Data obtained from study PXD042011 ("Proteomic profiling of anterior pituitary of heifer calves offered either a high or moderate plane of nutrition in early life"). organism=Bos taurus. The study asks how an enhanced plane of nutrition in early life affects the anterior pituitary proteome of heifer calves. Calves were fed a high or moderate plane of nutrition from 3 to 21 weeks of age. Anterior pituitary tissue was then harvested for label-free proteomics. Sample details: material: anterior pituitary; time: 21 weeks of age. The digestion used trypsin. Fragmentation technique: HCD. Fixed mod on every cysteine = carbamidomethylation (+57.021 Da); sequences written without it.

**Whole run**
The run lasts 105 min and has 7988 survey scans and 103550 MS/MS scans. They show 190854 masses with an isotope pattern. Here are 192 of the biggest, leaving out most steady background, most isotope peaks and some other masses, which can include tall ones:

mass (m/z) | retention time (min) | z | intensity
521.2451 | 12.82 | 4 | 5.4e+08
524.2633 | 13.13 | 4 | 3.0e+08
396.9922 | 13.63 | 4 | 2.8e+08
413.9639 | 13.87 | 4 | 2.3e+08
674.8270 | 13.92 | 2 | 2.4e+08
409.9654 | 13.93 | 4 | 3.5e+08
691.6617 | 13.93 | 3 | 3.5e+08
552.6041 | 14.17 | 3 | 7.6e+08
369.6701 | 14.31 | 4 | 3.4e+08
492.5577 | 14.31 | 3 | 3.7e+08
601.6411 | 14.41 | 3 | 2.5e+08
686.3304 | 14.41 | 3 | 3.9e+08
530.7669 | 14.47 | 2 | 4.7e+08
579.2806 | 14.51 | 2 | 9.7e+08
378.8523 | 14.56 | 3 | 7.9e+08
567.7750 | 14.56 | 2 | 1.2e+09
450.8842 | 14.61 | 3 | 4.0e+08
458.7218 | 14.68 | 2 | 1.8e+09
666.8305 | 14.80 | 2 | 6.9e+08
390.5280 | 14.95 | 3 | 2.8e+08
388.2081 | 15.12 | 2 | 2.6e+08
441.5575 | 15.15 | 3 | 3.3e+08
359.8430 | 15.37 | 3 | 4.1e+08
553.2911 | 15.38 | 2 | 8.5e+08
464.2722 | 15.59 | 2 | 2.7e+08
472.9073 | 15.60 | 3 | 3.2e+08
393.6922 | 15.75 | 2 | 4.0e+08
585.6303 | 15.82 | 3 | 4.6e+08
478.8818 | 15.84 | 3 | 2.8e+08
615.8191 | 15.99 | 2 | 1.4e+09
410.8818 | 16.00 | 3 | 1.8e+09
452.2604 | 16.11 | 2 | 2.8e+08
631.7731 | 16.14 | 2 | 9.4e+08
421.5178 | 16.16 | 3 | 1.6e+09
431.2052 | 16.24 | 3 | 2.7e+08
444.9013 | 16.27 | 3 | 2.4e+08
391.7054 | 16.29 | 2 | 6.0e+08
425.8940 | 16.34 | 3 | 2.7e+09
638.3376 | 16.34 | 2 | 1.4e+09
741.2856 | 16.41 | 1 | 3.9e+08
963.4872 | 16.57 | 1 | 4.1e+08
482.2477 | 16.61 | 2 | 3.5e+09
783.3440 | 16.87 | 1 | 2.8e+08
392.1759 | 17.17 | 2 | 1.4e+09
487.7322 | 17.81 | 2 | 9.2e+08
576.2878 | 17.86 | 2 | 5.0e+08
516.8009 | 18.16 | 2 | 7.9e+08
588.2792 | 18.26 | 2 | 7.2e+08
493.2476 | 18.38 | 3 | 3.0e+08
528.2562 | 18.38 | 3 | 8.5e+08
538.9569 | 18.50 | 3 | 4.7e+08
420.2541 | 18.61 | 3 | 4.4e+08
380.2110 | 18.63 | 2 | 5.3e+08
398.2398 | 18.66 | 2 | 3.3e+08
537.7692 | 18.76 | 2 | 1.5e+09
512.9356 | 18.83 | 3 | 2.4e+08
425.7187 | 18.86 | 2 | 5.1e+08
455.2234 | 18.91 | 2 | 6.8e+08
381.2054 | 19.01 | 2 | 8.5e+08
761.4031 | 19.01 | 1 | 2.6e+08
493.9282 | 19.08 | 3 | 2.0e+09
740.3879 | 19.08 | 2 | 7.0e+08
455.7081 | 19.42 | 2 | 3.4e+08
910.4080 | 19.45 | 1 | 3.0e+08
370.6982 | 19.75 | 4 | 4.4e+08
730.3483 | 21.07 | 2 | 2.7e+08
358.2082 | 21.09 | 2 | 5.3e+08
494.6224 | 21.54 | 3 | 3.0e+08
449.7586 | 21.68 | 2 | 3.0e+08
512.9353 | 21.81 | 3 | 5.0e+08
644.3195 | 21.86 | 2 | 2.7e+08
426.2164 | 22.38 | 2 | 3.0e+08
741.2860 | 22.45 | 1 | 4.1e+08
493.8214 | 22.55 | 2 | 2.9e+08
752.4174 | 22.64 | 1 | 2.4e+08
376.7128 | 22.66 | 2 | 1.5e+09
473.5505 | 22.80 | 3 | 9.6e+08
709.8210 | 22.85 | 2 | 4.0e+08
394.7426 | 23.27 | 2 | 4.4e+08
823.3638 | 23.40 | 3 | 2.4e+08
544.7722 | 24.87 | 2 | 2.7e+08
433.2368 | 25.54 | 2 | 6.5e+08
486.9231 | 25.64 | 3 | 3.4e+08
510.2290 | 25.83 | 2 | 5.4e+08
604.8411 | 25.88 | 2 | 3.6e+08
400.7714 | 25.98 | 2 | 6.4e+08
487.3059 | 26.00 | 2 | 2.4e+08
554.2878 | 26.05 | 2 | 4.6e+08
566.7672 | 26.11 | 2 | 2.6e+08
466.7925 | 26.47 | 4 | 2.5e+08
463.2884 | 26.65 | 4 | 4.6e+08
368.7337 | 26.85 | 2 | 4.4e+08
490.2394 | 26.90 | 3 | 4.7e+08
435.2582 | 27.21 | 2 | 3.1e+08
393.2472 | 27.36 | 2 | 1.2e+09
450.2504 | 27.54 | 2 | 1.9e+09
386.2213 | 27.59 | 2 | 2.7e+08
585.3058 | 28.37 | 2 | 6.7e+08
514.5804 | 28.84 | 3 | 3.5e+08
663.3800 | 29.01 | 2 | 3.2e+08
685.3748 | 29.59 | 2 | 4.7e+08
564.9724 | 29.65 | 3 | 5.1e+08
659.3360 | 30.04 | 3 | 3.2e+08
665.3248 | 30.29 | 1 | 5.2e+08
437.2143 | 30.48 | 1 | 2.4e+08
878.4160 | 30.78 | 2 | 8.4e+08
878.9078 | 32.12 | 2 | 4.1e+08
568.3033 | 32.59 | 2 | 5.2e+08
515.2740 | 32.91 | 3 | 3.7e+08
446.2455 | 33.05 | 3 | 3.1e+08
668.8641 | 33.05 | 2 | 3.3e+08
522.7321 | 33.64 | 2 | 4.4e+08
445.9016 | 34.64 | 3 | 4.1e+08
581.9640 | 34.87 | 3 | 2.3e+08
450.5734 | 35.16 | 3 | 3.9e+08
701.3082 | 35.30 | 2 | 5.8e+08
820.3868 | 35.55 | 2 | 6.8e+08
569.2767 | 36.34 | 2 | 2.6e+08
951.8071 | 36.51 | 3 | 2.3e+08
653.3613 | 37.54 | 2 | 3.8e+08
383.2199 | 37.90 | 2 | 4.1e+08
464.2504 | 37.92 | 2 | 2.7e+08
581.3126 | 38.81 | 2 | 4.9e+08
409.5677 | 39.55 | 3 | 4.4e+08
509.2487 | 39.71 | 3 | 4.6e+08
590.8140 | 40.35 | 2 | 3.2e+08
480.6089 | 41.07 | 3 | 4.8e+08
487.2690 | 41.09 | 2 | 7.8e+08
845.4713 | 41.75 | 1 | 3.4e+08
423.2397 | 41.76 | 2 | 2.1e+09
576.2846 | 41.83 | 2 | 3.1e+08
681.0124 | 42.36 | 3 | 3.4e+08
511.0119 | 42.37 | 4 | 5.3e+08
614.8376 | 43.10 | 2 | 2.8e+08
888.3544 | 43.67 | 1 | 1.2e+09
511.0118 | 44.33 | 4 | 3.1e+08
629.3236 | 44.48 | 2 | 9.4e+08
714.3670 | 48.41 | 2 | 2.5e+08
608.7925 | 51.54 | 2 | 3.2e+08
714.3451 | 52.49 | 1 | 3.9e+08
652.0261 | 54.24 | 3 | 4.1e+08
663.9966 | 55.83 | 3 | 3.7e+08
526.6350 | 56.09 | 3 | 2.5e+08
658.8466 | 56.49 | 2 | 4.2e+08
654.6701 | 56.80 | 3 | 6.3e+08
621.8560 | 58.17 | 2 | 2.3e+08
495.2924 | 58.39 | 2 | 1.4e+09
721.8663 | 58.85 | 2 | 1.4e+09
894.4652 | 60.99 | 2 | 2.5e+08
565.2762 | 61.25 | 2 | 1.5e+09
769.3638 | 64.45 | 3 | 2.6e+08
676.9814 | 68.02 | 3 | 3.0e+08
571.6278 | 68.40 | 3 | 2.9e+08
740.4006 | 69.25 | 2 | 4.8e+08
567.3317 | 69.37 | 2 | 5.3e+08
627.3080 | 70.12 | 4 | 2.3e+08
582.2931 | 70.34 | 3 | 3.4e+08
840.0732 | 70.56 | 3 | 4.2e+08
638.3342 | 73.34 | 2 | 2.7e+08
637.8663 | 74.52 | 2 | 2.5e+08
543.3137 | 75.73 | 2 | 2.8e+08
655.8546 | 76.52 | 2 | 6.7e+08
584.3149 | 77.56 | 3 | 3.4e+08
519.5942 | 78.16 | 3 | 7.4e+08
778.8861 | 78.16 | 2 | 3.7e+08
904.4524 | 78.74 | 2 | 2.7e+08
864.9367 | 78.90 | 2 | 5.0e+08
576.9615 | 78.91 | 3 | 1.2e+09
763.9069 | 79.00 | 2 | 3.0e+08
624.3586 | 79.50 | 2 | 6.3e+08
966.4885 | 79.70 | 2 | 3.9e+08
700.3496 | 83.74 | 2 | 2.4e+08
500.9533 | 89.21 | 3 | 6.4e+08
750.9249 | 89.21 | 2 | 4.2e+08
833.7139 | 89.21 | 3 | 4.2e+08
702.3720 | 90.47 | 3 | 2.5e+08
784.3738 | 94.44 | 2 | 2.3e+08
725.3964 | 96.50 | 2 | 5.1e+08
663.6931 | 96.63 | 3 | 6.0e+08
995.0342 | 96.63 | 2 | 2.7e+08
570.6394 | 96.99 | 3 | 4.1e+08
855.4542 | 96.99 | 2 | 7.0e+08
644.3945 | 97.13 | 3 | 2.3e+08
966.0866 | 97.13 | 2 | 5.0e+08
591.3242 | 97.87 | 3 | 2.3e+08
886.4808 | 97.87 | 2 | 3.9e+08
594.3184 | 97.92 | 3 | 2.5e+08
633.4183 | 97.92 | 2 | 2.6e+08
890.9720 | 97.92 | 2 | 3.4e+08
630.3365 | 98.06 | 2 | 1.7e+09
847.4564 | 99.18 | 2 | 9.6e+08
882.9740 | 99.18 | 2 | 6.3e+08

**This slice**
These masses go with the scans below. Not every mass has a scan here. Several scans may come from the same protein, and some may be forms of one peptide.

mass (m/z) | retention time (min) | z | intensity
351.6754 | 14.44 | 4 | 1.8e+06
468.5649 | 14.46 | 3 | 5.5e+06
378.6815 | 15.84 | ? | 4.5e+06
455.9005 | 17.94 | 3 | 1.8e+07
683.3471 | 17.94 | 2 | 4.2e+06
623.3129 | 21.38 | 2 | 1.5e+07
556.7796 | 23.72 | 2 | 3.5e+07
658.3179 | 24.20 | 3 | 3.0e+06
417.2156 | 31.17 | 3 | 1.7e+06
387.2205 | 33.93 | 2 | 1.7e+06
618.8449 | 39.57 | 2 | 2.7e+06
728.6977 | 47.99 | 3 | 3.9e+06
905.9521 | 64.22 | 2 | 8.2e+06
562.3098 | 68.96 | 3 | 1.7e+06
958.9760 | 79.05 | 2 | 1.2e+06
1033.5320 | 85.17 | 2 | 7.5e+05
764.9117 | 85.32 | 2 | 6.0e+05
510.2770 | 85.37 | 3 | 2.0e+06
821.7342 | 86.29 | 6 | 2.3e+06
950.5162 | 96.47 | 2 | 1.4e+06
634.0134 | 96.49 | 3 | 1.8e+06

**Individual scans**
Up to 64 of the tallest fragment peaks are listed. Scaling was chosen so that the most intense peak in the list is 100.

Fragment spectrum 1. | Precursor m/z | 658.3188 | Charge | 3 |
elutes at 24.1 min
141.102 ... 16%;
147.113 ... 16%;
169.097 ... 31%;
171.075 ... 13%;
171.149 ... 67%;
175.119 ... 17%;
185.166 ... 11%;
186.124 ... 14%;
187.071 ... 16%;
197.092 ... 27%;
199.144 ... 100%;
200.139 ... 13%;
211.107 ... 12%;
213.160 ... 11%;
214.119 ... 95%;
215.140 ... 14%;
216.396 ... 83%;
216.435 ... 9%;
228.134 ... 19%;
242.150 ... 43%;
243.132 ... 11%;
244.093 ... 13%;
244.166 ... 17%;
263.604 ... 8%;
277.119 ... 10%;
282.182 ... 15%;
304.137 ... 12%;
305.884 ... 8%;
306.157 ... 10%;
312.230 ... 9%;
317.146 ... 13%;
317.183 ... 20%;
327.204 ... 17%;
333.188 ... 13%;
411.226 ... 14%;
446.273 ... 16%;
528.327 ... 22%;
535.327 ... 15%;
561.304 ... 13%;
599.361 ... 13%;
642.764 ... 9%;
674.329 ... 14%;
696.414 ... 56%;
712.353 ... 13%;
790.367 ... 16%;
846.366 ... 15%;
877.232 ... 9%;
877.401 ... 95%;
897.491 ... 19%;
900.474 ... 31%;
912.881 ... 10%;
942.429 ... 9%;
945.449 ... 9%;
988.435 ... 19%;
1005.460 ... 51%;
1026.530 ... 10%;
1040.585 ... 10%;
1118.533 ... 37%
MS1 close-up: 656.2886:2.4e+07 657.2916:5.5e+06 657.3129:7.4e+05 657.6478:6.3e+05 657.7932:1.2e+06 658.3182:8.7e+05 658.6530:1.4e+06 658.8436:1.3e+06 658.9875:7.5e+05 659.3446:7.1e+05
Assignments: 147.113 y1 | 186.124 a2 | 197.092 b2-NH3 | 214.119 b2 | 244.166 y2 | 327.204 b3 | 528.327 y5 | 599.361 y6 | 696.414 y7 | 897.491 y9 | 1026.530 y10
Likeliest peptide: VNLEESSGMENSPAGARPK (secure, 99%)

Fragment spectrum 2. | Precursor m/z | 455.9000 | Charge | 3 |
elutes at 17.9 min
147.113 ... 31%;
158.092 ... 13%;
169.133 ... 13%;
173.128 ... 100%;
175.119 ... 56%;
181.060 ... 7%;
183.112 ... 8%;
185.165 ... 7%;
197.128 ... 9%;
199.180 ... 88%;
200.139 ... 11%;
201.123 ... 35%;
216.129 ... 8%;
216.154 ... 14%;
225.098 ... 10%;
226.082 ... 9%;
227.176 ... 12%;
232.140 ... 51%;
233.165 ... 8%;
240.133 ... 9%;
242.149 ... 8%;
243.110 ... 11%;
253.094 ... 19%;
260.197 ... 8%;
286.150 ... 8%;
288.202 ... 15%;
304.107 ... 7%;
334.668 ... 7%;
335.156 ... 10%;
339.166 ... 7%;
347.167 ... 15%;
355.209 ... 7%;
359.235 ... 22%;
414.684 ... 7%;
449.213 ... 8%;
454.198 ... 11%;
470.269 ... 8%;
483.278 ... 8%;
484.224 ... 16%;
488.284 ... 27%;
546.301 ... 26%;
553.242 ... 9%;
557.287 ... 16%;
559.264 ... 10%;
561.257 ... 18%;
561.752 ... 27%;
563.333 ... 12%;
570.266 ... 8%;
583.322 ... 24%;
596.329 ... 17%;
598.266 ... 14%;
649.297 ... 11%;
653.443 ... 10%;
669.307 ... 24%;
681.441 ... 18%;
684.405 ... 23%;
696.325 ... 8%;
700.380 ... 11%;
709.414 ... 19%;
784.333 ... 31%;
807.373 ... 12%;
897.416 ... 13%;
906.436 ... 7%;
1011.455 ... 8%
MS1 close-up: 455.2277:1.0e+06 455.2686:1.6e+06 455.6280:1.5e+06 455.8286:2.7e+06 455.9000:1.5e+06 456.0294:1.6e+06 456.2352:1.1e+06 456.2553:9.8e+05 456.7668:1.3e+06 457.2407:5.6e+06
Assignments: 158.092 y1-NH3 | 175.119 y1 | 199.180 a2 | 227.176 b2 | 232.140 y2 | 335.156 y6 2+ | 347.167 y3 | 449.213 y8 2+ | 484.224 y4 | 559.264 b10-NH3 2+ | 561.257 y10-H2O 2+ | 561.752 y10-NH3 2+ | 570.266 y10 2+ | 598.266 y5 | 669.307 y6 | 784.333 y7 | 897.416 y8 | 1011.455 y9
Likeliest peptide: LIQNLDANHDGR (secure, 99%)

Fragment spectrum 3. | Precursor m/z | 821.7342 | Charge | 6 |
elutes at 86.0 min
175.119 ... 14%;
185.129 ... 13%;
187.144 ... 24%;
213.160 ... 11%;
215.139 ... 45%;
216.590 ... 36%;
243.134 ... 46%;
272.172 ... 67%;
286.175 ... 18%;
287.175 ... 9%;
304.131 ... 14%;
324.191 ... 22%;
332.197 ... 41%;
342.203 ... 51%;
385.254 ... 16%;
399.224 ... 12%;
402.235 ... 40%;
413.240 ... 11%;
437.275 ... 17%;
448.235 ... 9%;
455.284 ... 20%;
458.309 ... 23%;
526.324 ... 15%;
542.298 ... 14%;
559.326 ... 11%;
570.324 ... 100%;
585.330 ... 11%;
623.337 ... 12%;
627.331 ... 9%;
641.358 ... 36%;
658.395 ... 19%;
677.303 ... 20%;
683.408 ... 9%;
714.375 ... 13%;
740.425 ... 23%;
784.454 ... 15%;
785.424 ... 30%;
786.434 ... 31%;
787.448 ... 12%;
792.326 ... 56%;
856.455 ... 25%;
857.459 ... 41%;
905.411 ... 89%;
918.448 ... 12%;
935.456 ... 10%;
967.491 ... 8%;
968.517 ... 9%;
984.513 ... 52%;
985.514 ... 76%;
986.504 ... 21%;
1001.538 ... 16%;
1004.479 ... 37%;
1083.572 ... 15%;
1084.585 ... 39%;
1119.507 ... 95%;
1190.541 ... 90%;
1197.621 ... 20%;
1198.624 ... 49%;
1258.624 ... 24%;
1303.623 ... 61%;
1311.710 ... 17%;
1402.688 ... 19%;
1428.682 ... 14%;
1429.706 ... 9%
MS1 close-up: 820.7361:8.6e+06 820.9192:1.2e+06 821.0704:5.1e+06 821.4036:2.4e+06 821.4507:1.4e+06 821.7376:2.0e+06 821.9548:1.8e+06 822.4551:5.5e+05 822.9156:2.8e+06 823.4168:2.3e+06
Assignments: none
Likeliest peptide: unidentified
Some peaks fit a peptide that may have been co-isolated: LAFLNVQAAEEALPR, 2+, precursor 821.45. Ions: 175.119 y1 | 185.129 b2 | 272.172 y2 | 332.197 b3 | 385.254 y3 | 559.326 b5 | 658.395 b6 | 714.375 y6 | 856.455 y8 | 984.513 y9 | 1083.572 y10 | 1197.621 y11

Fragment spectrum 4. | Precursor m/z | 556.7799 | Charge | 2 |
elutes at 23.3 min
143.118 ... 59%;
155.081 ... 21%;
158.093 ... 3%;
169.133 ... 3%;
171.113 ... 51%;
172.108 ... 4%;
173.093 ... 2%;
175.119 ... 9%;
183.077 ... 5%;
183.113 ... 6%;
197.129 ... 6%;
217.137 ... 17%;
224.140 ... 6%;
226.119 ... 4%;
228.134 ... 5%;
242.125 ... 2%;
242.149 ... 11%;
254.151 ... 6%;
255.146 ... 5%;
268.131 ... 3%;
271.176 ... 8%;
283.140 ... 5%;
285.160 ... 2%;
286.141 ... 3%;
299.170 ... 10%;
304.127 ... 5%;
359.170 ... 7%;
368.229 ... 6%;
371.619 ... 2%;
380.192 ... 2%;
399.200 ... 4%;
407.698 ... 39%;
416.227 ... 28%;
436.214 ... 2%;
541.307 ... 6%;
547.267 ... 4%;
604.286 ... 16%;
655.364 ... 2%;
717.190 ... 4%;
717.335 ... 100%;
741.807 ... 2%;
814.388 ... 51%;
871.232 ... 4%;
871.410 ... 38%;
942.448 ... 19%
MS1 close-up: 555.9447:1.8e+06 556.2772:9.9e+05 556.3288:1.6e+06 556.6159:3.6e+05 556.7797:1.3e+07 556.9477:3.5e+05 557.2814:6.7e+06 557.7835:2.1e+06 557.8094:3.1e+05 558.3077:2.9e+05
Assignments: none
Likeliest peptide: unknown

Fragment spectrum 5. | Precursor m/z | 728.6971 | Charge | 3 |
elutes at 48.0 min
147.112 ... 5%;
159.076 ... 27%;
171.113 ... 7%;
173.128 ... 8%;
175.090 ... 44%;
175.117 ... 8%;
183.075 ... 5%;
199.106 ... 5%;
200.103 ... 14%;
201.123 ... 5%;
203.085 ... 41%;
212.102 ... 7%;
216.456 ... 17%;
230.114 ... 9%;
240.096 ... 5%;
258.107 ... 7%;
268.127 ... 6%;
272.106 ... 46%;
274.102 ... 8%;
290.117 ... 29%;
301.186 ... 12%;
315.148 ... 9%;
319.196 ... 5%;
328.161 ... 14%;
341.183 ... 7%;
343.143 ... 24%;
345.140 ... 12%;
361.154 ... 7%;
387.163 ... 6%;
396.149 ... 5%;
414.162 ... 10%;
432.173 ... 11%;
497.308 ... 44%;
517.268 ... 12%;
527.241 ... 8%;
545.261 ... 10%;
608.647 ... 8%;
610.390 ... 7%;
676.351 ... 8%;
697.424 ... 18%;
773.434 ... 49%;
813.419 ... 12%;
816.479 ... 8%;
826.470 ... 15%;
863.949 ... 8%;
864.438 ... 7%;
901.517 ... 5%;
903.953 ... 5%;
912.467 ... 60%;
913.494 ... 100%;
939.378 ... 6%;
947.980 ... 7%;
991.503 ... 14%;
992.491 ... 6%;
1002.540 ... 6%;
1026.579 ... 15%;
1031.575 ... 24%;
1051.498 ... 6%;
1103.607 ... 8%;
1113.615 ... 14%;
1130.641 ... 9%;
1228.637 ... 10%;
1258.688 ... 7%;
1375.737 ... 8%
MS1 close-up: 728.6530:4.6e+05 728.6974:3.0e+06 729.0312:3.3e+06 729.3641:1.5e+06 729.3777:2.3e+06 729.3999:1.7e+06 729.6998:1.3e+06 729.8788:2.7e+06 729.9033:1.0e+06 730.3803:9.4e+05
Assignments: 175.090 a2 | 175.117 y1 | 203.085 b2 | 212.102 internal-ASA-H2O | 230.114 internal-ASA | 272.106 b3-H2O | 290.117 b3 | 343.143 b4-H2O | 361.154 b4 | 773.434 y7 | 813.419 y15 2+ | 863.949 y16 2+ | 901.517 y8 | 903.953 y17-NH3 2+ | 912.467 y17 2+ | 947.980 y18 2+ | 991.503 y19 2+ | 1375.737 y13
Likeliest peptide: MASAPTSYGNTTTKPMGLLSR (secure, 99%)
Another precursor seems to contribute: AQQVSQGLDVLTAK, 2+, precursor 729.40. Ions: 147.112 y1 | 200.103 b2 | 319.196 y3 | 328.161 b3 | 816.479 y8 | 1031.575 y10 | 1130.641 y11

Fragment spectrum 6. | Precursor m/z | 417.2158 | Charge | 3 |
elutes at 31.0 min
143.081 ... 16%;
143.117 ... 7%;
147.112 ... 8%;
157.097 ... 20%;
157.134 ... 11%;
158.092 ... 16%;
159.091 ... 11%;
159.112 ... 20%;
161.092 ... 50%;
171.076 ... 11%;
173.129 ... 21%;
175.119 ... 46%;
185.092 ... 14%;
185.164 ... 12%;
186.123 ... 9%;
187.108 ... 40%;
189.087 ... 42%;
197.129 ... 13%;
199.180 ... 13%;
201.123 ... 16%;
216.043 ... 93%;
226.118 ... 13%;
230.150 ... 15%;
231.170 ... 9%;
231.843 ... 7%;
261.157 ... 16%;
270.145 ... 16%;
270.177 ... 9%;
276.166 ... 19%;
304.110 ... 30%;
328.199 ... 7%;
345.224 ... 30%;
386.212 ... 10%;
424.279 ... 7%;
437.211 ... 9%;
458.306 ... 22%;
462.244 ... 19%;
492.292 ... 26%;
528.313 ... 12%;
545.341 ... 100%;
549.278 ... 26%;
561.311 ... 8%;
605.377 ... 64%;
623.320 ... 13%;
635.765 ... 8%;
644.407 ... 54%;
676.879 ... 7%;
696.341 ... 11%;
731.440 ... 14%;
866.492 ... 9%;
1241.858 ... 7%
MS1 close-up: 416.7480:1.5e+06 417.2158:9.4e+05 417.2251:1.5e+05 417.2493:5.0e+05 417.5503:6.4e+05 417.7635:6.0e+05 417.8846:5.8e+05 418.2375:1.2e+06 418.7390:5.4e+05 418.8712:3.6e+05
Assignments: 158.092 y1-NH3 | 159.091 W immonium | 175.119 y1 | 186.123 b2 | 276.166 y2 | 462.244 y3 | 549.278 y4 | 696.341 y5
Likeliest peptide: GKPSPSFSWTR (probable, 90%)
Another precursor seems to contribute: TSVSIGLR, 2+, precursor 416.75. Ions: 189.087 b2 | 345.224 y3 | 458.306 y4 | 545.341 y5 | 644.407 y6 | 731.440 y7

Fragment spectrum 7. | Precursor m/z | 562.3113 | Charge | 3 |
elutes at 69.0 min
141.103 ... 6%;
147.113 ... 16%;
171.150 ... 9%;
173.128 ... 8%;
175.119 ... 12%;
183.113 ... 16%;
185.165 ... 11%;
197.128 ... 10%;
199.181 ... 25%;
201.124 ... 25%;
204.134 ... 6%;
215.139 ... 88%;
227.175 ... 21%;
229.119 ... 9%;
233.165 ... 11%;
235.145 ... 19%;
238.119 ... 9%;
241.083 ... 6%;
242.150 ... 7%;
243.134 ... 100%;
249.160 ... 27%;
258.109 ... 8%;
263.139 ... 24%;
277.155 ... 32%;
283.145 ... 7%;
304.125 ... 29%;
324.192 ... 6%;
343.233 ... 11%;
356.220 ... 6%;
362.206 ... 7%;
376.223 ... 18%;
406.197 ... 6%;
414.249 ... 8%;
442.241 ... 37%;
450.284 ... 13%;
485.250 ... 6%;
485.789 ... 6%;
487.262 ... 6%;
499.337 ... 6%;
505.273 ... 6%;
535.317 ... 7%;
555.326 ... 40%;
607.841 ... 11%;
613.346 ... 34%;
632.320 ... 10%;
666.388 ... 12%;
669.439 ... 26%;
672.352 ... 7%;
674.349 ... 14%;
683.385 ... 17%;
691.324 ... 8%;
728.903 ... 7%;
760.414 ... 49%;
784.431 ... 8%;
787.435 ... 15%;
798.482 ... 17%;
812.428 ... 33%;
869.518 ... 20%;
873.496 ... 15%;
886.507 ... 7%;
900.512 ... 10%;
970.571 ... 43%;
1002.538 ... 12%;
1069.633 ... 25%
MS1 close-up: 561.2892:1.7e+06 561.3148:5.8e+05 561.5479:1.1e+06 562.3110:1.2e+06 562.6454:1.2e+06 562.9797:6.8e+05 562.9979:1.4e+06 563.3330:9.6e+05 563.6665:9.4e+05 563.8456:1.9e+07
Assignments: 147.113 y1 | 414.249 a4 | 442.241 b4 | 450.284 y3 | 555.326 b5 | 613.346 y4 | 683.385 b6 | 760.414 y5 | 784.431 a7 | 812.428 b7 | 873.496 y6 | 1002.538 y7
Likeliest peptide: RDAVLQELFYFRK (secure, 99%)
Another precursor seems to contribute: LEIYVVTAEGLRPVK, 3+, precursor 563.00. Ions: 243.134 b2 | 343.233 y3 | 356.220 b3 | 499.337 y4 | 669.439 y6 | 798.482 y7 | 869.518 y8 | 970.571 y9 | 1069.633 y10

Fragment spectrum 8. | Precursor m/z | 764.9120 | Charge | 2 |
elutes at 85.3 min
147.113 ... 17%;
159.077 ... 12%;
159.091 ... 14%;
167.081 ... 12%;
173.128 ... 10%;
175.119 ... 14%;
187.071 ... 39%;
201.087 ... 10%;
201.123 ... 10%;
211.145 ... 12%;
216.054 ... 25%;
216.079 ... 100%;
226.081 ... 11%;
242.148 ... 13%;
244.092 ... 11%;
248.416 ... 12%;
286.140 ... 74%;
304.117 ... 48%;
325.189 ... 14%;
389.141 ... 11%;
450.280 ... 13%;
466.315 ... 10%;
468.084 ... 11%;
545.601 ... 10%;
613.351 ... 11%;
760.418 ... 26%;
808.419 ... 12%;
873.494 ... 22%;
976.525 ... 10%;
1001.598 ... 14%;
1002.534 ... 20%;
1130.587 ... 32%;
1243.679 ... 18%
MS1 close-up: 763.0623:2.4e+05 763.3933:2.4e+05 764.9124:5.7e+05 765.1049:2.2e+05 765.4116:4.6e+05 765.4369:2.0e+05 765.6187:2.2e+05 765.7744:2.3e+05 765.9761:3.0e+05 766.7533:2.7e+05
Compared with scan 7, this peptide measures about 156.10 Da lighter. The peaks in common include scan 7's y1, y3, y4, y5, y6 and y7. Moved by the same mass: that scan's b4 to 286.140 (b3 here).
Assignments: 147.113 y1 | 159.077 a2 | 187.071 b2 | 242.148 internal-LQ | 286.140 b3 | 450.280 y3 | 613.351 y4 | 760.418 y5 | 873.494 y6 | 1002.534 y7 | 1130.587 y8 | 1243.679 y9
Likeliest peptide: DAVLQELFYFRK (secure, 99%)

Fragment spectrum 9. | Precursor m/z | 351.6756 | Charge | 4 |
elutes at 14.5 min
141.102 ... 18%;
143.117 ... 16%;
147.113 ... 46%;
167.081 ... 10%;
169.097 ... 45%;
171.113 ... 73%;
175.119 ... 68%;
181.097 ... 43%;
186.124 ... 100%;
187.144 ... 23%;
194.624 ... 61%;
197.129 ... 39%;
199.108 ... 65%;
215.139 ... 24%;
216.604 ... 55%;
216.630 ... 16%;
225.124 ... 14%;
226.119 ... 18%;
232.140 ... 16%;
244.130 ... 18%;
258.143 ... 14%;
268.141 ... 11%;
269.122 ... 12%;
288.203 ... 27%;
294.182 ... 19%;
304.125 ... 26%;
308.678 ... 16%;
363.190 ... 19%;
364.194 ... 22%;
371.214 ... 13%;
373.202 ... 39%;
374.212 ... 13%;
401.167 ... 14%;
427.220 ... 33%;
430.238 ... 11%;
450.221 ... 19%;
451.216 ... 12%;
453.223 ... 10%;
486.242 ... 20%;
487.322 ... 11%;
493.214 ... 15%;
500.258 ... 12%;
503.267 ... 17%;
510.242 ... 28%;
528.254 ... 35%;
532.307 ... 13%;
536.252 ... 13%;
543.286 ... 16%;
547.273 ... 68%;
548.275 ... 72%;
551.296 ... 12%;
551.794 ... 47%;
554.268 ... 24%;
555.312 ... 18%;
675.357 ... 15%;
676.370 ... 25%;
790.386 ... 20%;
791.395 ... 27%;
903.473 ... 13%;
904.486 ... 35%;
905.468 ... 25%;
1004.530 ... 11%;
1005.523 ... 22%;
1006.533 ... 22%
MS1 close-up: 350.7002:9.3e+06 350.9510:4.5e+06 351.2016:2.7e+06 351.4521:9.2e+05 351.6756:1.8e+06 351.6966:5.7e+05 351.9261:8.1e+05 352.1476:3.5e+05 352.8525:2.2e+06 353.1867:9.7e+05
Assignments: 175.119 y1 | 194.624 y3 2+ | 268.141 b2-H2O | 269.122 b2-NH3 | 308.678 y5 2+ | 364.194 y6-H2O 2+ | 371.214 y3-NH3 | 373.202 y6 2+ | 451.216 b8 2+ | 453.223 b4-H2O | 486.242 y4-NH3 | 500.258 a5 | 503.267 y4 | 510.242 b5-H2O | 528.254 b5
Likeliest peptide: ERANGMELDGRR (secure, 99%)

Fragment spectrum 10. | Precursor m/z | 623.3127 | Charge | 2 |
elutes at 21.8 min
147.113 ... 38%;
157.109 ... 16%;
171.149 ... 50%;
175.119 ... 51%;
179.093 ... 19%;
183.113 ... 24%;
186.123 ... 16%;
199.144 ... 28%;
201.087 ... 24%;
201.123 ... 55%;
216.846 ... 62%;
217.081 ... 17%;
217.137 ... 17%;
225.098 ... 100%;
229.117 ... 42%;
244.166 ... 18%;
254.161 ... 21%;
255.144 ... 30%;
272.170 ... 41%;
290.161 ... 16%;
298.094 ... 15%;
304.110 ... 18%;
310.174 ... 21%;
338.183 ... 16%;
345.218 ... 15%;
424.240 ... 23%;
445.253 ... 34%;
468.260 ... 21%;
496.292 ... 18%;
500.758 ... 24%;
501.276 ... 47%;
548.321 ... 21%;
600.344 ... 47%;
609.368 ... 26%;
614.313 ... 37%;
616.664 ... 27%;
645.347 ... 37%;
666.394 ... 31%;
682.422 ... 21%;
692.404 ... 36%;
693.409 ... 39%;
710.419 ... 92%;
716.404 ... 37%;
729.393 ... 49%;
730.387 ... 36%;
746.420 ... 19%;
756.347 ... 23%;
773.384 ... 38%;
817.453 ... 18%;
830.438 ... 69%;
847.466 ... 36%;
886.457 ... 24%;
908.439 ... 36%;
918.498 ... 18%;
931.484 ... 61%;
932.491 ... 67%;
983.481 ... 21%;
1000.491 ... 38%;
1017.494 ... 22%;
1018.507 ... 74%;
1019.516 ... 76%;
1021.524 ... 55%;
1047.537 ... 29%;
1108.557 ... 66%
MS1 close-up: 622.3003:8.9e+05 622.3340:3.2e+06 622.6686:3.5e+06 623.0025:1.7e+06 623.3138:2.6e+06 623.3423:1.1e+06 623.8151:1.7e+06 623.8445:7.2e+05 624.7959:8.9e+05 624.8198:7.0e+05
Assignments: 157.109 y1-H2O | 175.119 y1 | 225.098 b2 | 338.183 b3 | 548.321 y4 | 614.313 parent-H2O 2+ | 908.439 y8 | 1021.524 y9 | 1108.557 y10
Likeliest peptide: HSLGSSEYPLR (favoured, 65%); alternatively other (outside chance, 35%)
Another precursor seems to contribute: RPELLTHSTTEVTQPR, 3+, precursor 622.33. Ions: 254.161 b2 | 272.170 y2 | 501.276 y4 | 600.344 y5 | 609.368 b5 | 710.419 b6 | 729.393 y6 | 830.438 y7 | 931.484 y8

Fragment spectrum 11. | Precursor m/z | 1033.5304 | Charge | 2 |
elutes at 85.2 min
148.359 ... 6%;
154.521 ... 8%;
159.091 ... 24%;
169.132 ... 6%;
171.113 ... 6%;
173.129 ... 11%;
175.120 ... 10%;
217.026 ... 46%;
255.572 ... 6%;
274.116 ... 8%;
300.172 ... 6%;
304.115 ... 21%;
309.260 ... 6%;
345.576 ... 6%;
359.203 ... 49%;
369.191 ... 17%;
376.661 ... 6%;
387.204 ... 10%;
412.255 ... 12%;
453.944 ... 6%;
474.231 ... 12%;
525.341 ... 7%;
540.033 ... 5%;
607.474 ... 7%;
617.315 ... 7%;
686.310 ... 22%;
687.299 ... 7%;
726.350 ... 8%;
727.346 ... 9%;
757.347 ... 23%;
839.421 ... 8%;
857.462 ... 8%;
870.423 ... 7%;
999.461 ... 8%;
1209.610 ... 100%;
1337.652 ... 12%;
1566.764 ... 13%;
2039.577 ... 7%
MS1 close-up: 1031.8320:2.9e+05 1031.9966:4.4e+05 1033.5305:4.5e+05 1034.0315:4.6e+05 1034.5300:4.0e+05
Assignments: 159.091 W immonium | 173.129 a2 | 175.120 y1 | 300.172 internal-WL | 359.203 y3 | 369.191 b3-H2O | 387.204 b3 | 474.231 y4 | 686.310 y6 | 757.347 y7 | 857.462 b8 | 870.423 y8 | 999.461 y9 | 1209.610 y11 | 1566.764 y15
Likeliest peptide: ISWLSNGVPIEIAPDDPSR (secure, 99%)

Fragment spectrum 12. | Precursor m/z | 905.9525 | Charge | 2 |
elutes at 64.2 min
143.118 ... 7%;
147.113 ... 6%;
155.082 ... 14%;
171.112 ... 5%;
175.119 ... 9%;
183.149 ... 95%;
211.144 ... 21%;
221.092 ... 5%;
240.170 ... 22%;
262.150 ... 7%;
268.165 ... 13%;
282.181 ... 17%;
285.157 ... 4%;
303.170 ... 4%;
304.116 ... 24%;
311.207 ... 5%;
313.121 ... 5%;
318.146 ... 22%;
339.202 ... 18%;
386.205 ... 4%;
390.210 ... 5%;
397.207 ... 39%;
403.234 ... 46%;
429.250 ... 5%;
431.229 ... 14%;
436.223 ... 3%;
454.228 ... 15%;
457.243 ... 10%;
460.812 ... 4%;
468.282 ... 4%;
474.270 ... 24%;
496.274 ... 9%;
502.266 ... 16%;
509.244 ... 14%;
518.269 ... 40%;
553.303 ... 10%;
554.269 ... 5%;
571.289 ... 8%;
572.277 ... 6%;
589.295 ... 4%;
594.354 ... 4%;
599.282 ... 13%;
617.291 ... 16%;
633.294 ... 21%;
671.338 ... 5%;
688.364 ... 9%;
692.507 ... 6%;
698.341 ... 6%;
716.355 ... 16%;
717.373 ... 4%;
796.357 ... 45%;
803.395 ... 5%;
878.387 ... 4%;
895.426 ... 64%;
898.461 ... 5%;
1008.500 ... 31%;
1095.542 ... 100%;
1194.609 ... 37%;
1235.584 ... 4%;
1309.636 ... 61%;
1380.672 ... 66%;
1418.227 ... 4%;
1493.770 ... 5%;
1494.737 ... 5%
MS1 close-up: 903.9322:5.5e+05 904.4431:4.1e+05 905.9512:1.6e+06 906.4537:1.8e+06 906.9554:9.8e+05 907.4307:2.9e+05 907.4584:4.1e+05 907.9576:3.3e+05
Assignments: 155.082 internal-GP | 175.119 y1 | 183.149 internal-PI-CO | 211.144 internal-PI | 221.092 b2 | 262.150 y2 | 268.165 internal-GPI | 282.181 internal-PIA | 318.146 b3 | 339.202 internal-GPIA | 390.210 y3 | 397.207 internal-PIAD | 403.234 a4 | 431.229 b4 | 474.270 a5 | 496.274 internal-PIADV | 502.266 b5 | 518.269 y4 | 589.295 y10-NH3 2+ | 599.282 b6-H2O | 617.291 b6 | 633.294 y5 | 688.364 a7 | 716.355 b7 | 796.357 y6 | 803.395 b8 | 895.426 y7 | 898.461 b9-H2O | 1095.542 y9 | 1194.609 y10 | 1309.636 y11 | 1380.672 y12 | 1493.770 y13
Likeliest peptide: YGPIADVSIVYDQQSR (secure, 99%)

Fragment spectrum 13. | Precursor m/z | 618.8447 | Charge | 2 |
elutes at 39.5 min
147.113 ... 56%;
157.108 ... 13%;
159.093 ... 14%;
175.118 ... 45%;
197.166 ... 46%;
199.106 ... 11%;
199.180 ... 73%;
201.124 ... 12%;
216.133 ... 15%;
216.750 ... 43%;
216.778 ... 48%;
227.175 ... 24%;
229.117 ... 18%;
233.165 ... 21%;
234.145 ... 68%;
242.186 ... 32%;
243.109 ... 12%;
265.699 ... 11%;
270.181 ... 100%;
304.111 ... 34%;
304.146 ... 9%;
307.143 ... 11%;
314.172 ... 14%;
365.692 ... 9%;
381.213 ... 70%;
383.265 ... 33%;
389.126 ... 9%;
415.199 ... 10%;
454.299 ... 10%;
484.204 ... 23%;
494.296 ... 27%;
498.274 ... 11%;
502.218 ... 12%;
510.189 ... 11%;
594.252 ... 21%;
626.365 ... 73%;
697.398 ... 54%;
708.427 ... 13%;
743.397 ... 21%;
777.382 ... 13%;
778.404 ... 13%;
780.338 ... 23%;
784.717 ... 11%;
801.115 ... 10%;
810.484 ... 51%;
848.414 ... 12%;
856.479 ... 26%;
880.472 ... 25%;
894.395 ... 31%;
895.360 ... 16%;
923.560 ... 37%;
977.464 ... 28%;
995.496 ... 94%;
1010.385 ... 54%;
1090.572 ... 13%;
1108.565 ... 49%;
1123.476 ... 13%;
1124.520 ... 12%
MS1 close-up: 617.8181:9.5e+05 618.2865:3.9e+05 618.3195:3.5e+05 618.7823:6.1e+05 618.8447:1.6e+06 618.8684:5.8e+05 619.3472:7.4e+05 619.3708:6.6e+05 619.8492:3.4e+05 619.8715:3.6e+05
Assignments: 147.113 y1 | 216.133 y2-H2O | 234.145 y2 | 242.186 b2 | 307.143 b6-NH3 2+ | 381.213 y3 | 494.296 y4 | 708.427 y6 | 743.397 b7 | 856.479 b8 | 880.472 y8 | 995.496 y9 | 1090.572 b10
Likeliest peptide: KIDGDTIIFSK (secure, 99%)
Another precursor seems to contribute: ILDDWGETCK, 2+, precursor 618.78. Ions: 227.175 b2 | 594.252 y5 | 780.338 y6 | 895.360 y7 | 1010.385 y8 | 1123.476 y9

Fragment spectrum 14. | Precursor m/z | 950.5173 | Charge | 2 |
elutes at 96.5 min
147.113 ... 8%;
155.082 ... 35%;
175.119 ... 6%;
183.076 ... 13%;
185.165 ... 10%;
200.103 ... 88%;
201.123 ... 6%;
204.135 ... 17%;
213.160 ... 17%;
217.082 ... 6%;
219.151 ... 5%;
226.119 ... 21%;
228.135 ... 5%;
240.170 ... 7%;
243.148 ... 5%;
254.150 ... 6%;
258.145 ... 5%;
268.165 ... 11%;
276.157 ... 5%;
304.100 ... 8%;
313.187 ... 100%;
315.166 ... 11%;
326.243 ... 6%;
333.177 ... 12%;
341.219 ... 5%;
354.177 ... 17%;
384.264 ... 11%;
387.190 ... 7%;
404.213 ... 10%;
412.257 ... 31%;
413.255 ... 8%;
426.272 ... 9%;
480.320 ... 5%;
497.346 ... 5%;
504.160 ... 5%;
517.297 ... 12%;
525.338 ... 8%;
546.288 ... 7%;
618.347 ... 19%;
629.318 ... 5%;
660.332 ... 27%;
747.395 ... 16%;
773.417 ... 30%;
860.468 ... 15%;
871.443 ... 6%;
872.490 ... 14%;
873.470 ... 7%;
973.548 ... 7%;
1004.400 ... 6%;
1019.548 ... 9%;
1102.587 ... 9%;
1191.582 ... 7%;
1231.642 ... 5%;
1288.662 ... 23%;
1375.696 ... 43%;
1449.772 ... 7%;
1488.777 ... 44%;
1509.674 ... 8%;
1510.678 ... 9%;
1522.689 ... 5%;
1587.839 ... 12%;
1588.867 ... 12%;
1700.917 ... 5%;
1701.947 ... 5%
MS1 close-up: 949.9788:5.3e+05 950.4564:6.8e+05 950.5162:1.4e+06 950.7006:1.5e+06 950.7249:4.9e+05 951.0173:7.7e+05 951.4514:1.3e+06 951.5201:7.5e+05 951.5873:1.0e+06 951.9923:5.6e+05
Assignments: 147.113 y1 | 183.076 b2-NH3 | 185.165 internal-LV-CO | 200.103 b2 | 201.123 internal-LS | 213.160 internal-LV | 258.145 y2-H2O | 276.157 y2 | 313.187 b3 | 326.243 internal-LVL | 341.219 internal-QLV | 387.190 y3-NH3 | 404.213 y3 | 412.257 b4 | 497.346 a5 | 517.297 y4 | 525.338 b5 | 618.347 y5 | 747.395 y6 | 860.468 y7 | 973.548 y8 | 1102.587 y9 | 1231.642 y10 | 1288.662 y11 | 1375.696 y12 | 1488.777 y13 | 1587.839 y14 | 1700.917 y15
Likeliest peptide: AQLVLSGEELLETLQEK (secure, 99%)
Another precursor seems to contribute: GPLPGVEFVLEHDGEEAPQQFSEDGDFVINNVEGK, 4+, precursor 950.45. Ions: 155.082 b2 | 204.135 y2 | 268.165 b3 | 333.177 y3 | 546.288 y5 | 660.332 y6 | 773.417 y7 | 1019.548 y9

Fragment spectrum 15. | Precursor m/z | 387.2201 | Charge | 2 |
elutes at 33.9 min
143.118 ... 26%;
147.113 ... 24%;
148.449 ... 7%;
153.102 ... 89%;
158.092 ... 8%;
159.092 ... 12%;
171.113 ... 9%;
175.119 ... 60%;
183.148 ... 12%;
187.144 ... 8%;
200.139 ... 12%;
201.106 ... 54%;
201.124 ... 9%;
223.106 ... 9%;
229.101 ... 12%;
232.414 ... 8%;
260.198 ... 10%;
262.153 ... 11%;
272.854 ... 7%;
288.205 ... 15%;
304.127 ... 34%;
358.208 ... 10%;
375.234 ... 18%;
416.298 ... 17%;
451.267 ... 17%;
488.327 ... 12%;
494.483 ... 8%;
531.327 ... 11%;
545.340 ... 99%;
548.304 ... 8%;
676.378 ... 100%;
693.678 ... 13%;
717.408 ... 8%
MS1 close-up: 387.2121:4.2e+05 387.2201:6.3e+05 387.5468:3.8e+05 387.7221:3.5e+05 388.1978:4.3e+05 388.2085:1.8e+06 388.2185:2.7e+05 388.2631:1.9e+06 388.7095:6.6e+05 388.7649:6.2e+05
Assignments: 143.118 internal-GL-CO | 158.092 y1-NH3 | 171.113 internal-GL | 175.119 y1 | 201.106 a2 | 201.124 internal-LS | 229.101 b2 | 262.153 y2 | 358.208 y3-NH3 | 375.234 y3 | 545.340 y5 | 676.378 y6
Likeliest peptide: PMGLLSR (secure, 99%)

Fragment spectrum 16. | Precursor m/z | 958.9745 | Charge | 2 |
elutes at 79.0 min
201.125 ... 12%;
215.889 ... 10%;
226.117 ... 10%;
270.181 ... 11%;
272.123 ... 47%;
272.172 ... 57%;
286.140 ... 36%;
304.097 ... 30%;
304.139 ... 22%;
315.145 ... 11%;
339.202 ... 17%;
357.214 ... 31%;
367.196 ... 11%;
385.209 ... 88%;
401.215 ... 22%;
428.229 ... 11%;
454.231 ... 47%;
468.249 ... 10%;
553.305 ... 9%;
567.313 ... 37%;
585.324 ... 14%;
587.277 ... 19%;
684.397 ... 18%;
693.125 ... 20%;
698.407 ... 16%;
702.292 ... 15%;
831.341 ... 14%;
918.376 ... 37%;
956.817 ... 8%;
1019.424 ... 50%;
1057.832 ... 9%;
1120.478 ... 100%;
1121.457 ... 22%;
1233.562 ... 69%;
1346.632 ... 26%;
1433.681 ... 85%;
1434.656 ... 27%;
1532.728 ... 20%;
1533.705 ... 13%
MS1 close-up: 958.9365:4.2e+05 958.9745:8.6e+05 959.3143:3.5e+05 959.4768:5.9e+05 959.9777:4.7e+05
Assignments: 201.125 internal-SL | 270.181 internal-GLV | 272.123 b3 | 272.172 y2 | 286.140 internal-DGL | 357.214 a4 | 367.196 b4-H2O | 385.209 b4 | 401.215 y3 | 553.305 b6-H2O | 587.277 y5 | 684.397 b7 | 702.292 y6 | 831.341 y7 | 918.376 y8 | 1019.424 y9 | 1120.478 y10 | 1233.562 y11 | 1346.632 y12 | 1433.681 y13 | 1532.728 y14
Likeliest peptide: VDGLVSLLTTSEDADEPR (secure, 99%)

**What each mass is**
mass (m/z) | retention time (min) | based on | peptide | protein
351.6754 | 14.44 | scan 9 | ERANGMELDGRR | TRA2B
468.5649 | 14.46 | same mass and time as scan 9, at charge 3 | ERANGMELDGRR | TRA2B
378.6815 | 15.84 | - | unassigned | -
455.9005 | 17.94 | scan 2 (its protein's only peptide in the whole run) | LIQNLDANHDGR | S100A16 (rests on one peptide)
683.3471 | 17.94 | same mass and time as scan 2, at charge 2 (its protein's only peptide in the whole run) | LIQNLDANHDGR | S100A16 (rests on one peptide)
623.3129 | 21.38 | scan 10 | HSLGSSEYPLR (uncertain) | GALK1, if the peptide is right
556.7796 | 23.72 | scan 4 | unassigned | -
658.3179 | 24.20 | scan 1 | VNLEESSGMENSPAGARPK | SCFD1
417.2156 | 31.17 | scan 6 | GKPSPSFSWTR | NRCAM
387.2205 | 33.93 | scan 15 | PMGLLSR | SCFD1
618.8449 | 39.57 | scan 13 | KIDGDTIIFSK | NRCAM
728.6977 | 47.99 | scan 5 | MASAPTSYGNTTTKPMGLLSR | SCFD1
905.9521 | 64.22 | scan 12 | YGPIADVSIVYDQQSR | TRA2B
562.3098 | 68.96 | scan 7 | RDAVLQELFYFRK | GCLC
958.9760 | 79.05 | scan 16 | VDGLVSLLTTSEDADEPR | GALK1
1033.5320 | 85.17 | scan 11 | ISWLSNGVPIEIAPDDPSR | NRCAM
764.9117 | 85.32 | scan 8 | DAVLQELFYFRK | GCLC
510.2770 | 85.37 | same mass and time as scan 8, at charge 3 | DAVLQELFYFRK | GCLC
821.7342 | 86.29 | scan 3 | unassigned | -
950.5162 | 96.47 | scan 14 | AQLVLSGEELLETLQEK | GCLC
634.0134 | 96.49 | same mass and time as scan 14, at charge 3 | AQLVLSGEELLETLQEK | GCLC

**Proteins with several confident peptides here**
- Scans 1, 5 and 15: 3 peptides of Sec1 family domain-containing protein 1 (SCFD1, A0AAA9RXC4). These scans cover residues 291-309 and 501-521 of its 697 residues.
- Scans 6, 11 and 13: 3 peptides of Neuronal cell adhesion molecule (NRCAM, A0A3Q1M3L7). These scans cover residues 66-76 and 386-415 of its 1195 residues.
- Scans 7, 8 and 14: 3 peptides of Glutamate--cysteine ligase (GCLC, A0A3Q1MN33). These scans cover residues 65-81 and 482-494 of its 644 residues.
- Scans 9 and 12: 2 peptides of Transformer-2 protein homolog beta (TRA2B, Q3ZBT6). These scans cover residues 141-156 and 177-188 of its 288 residues.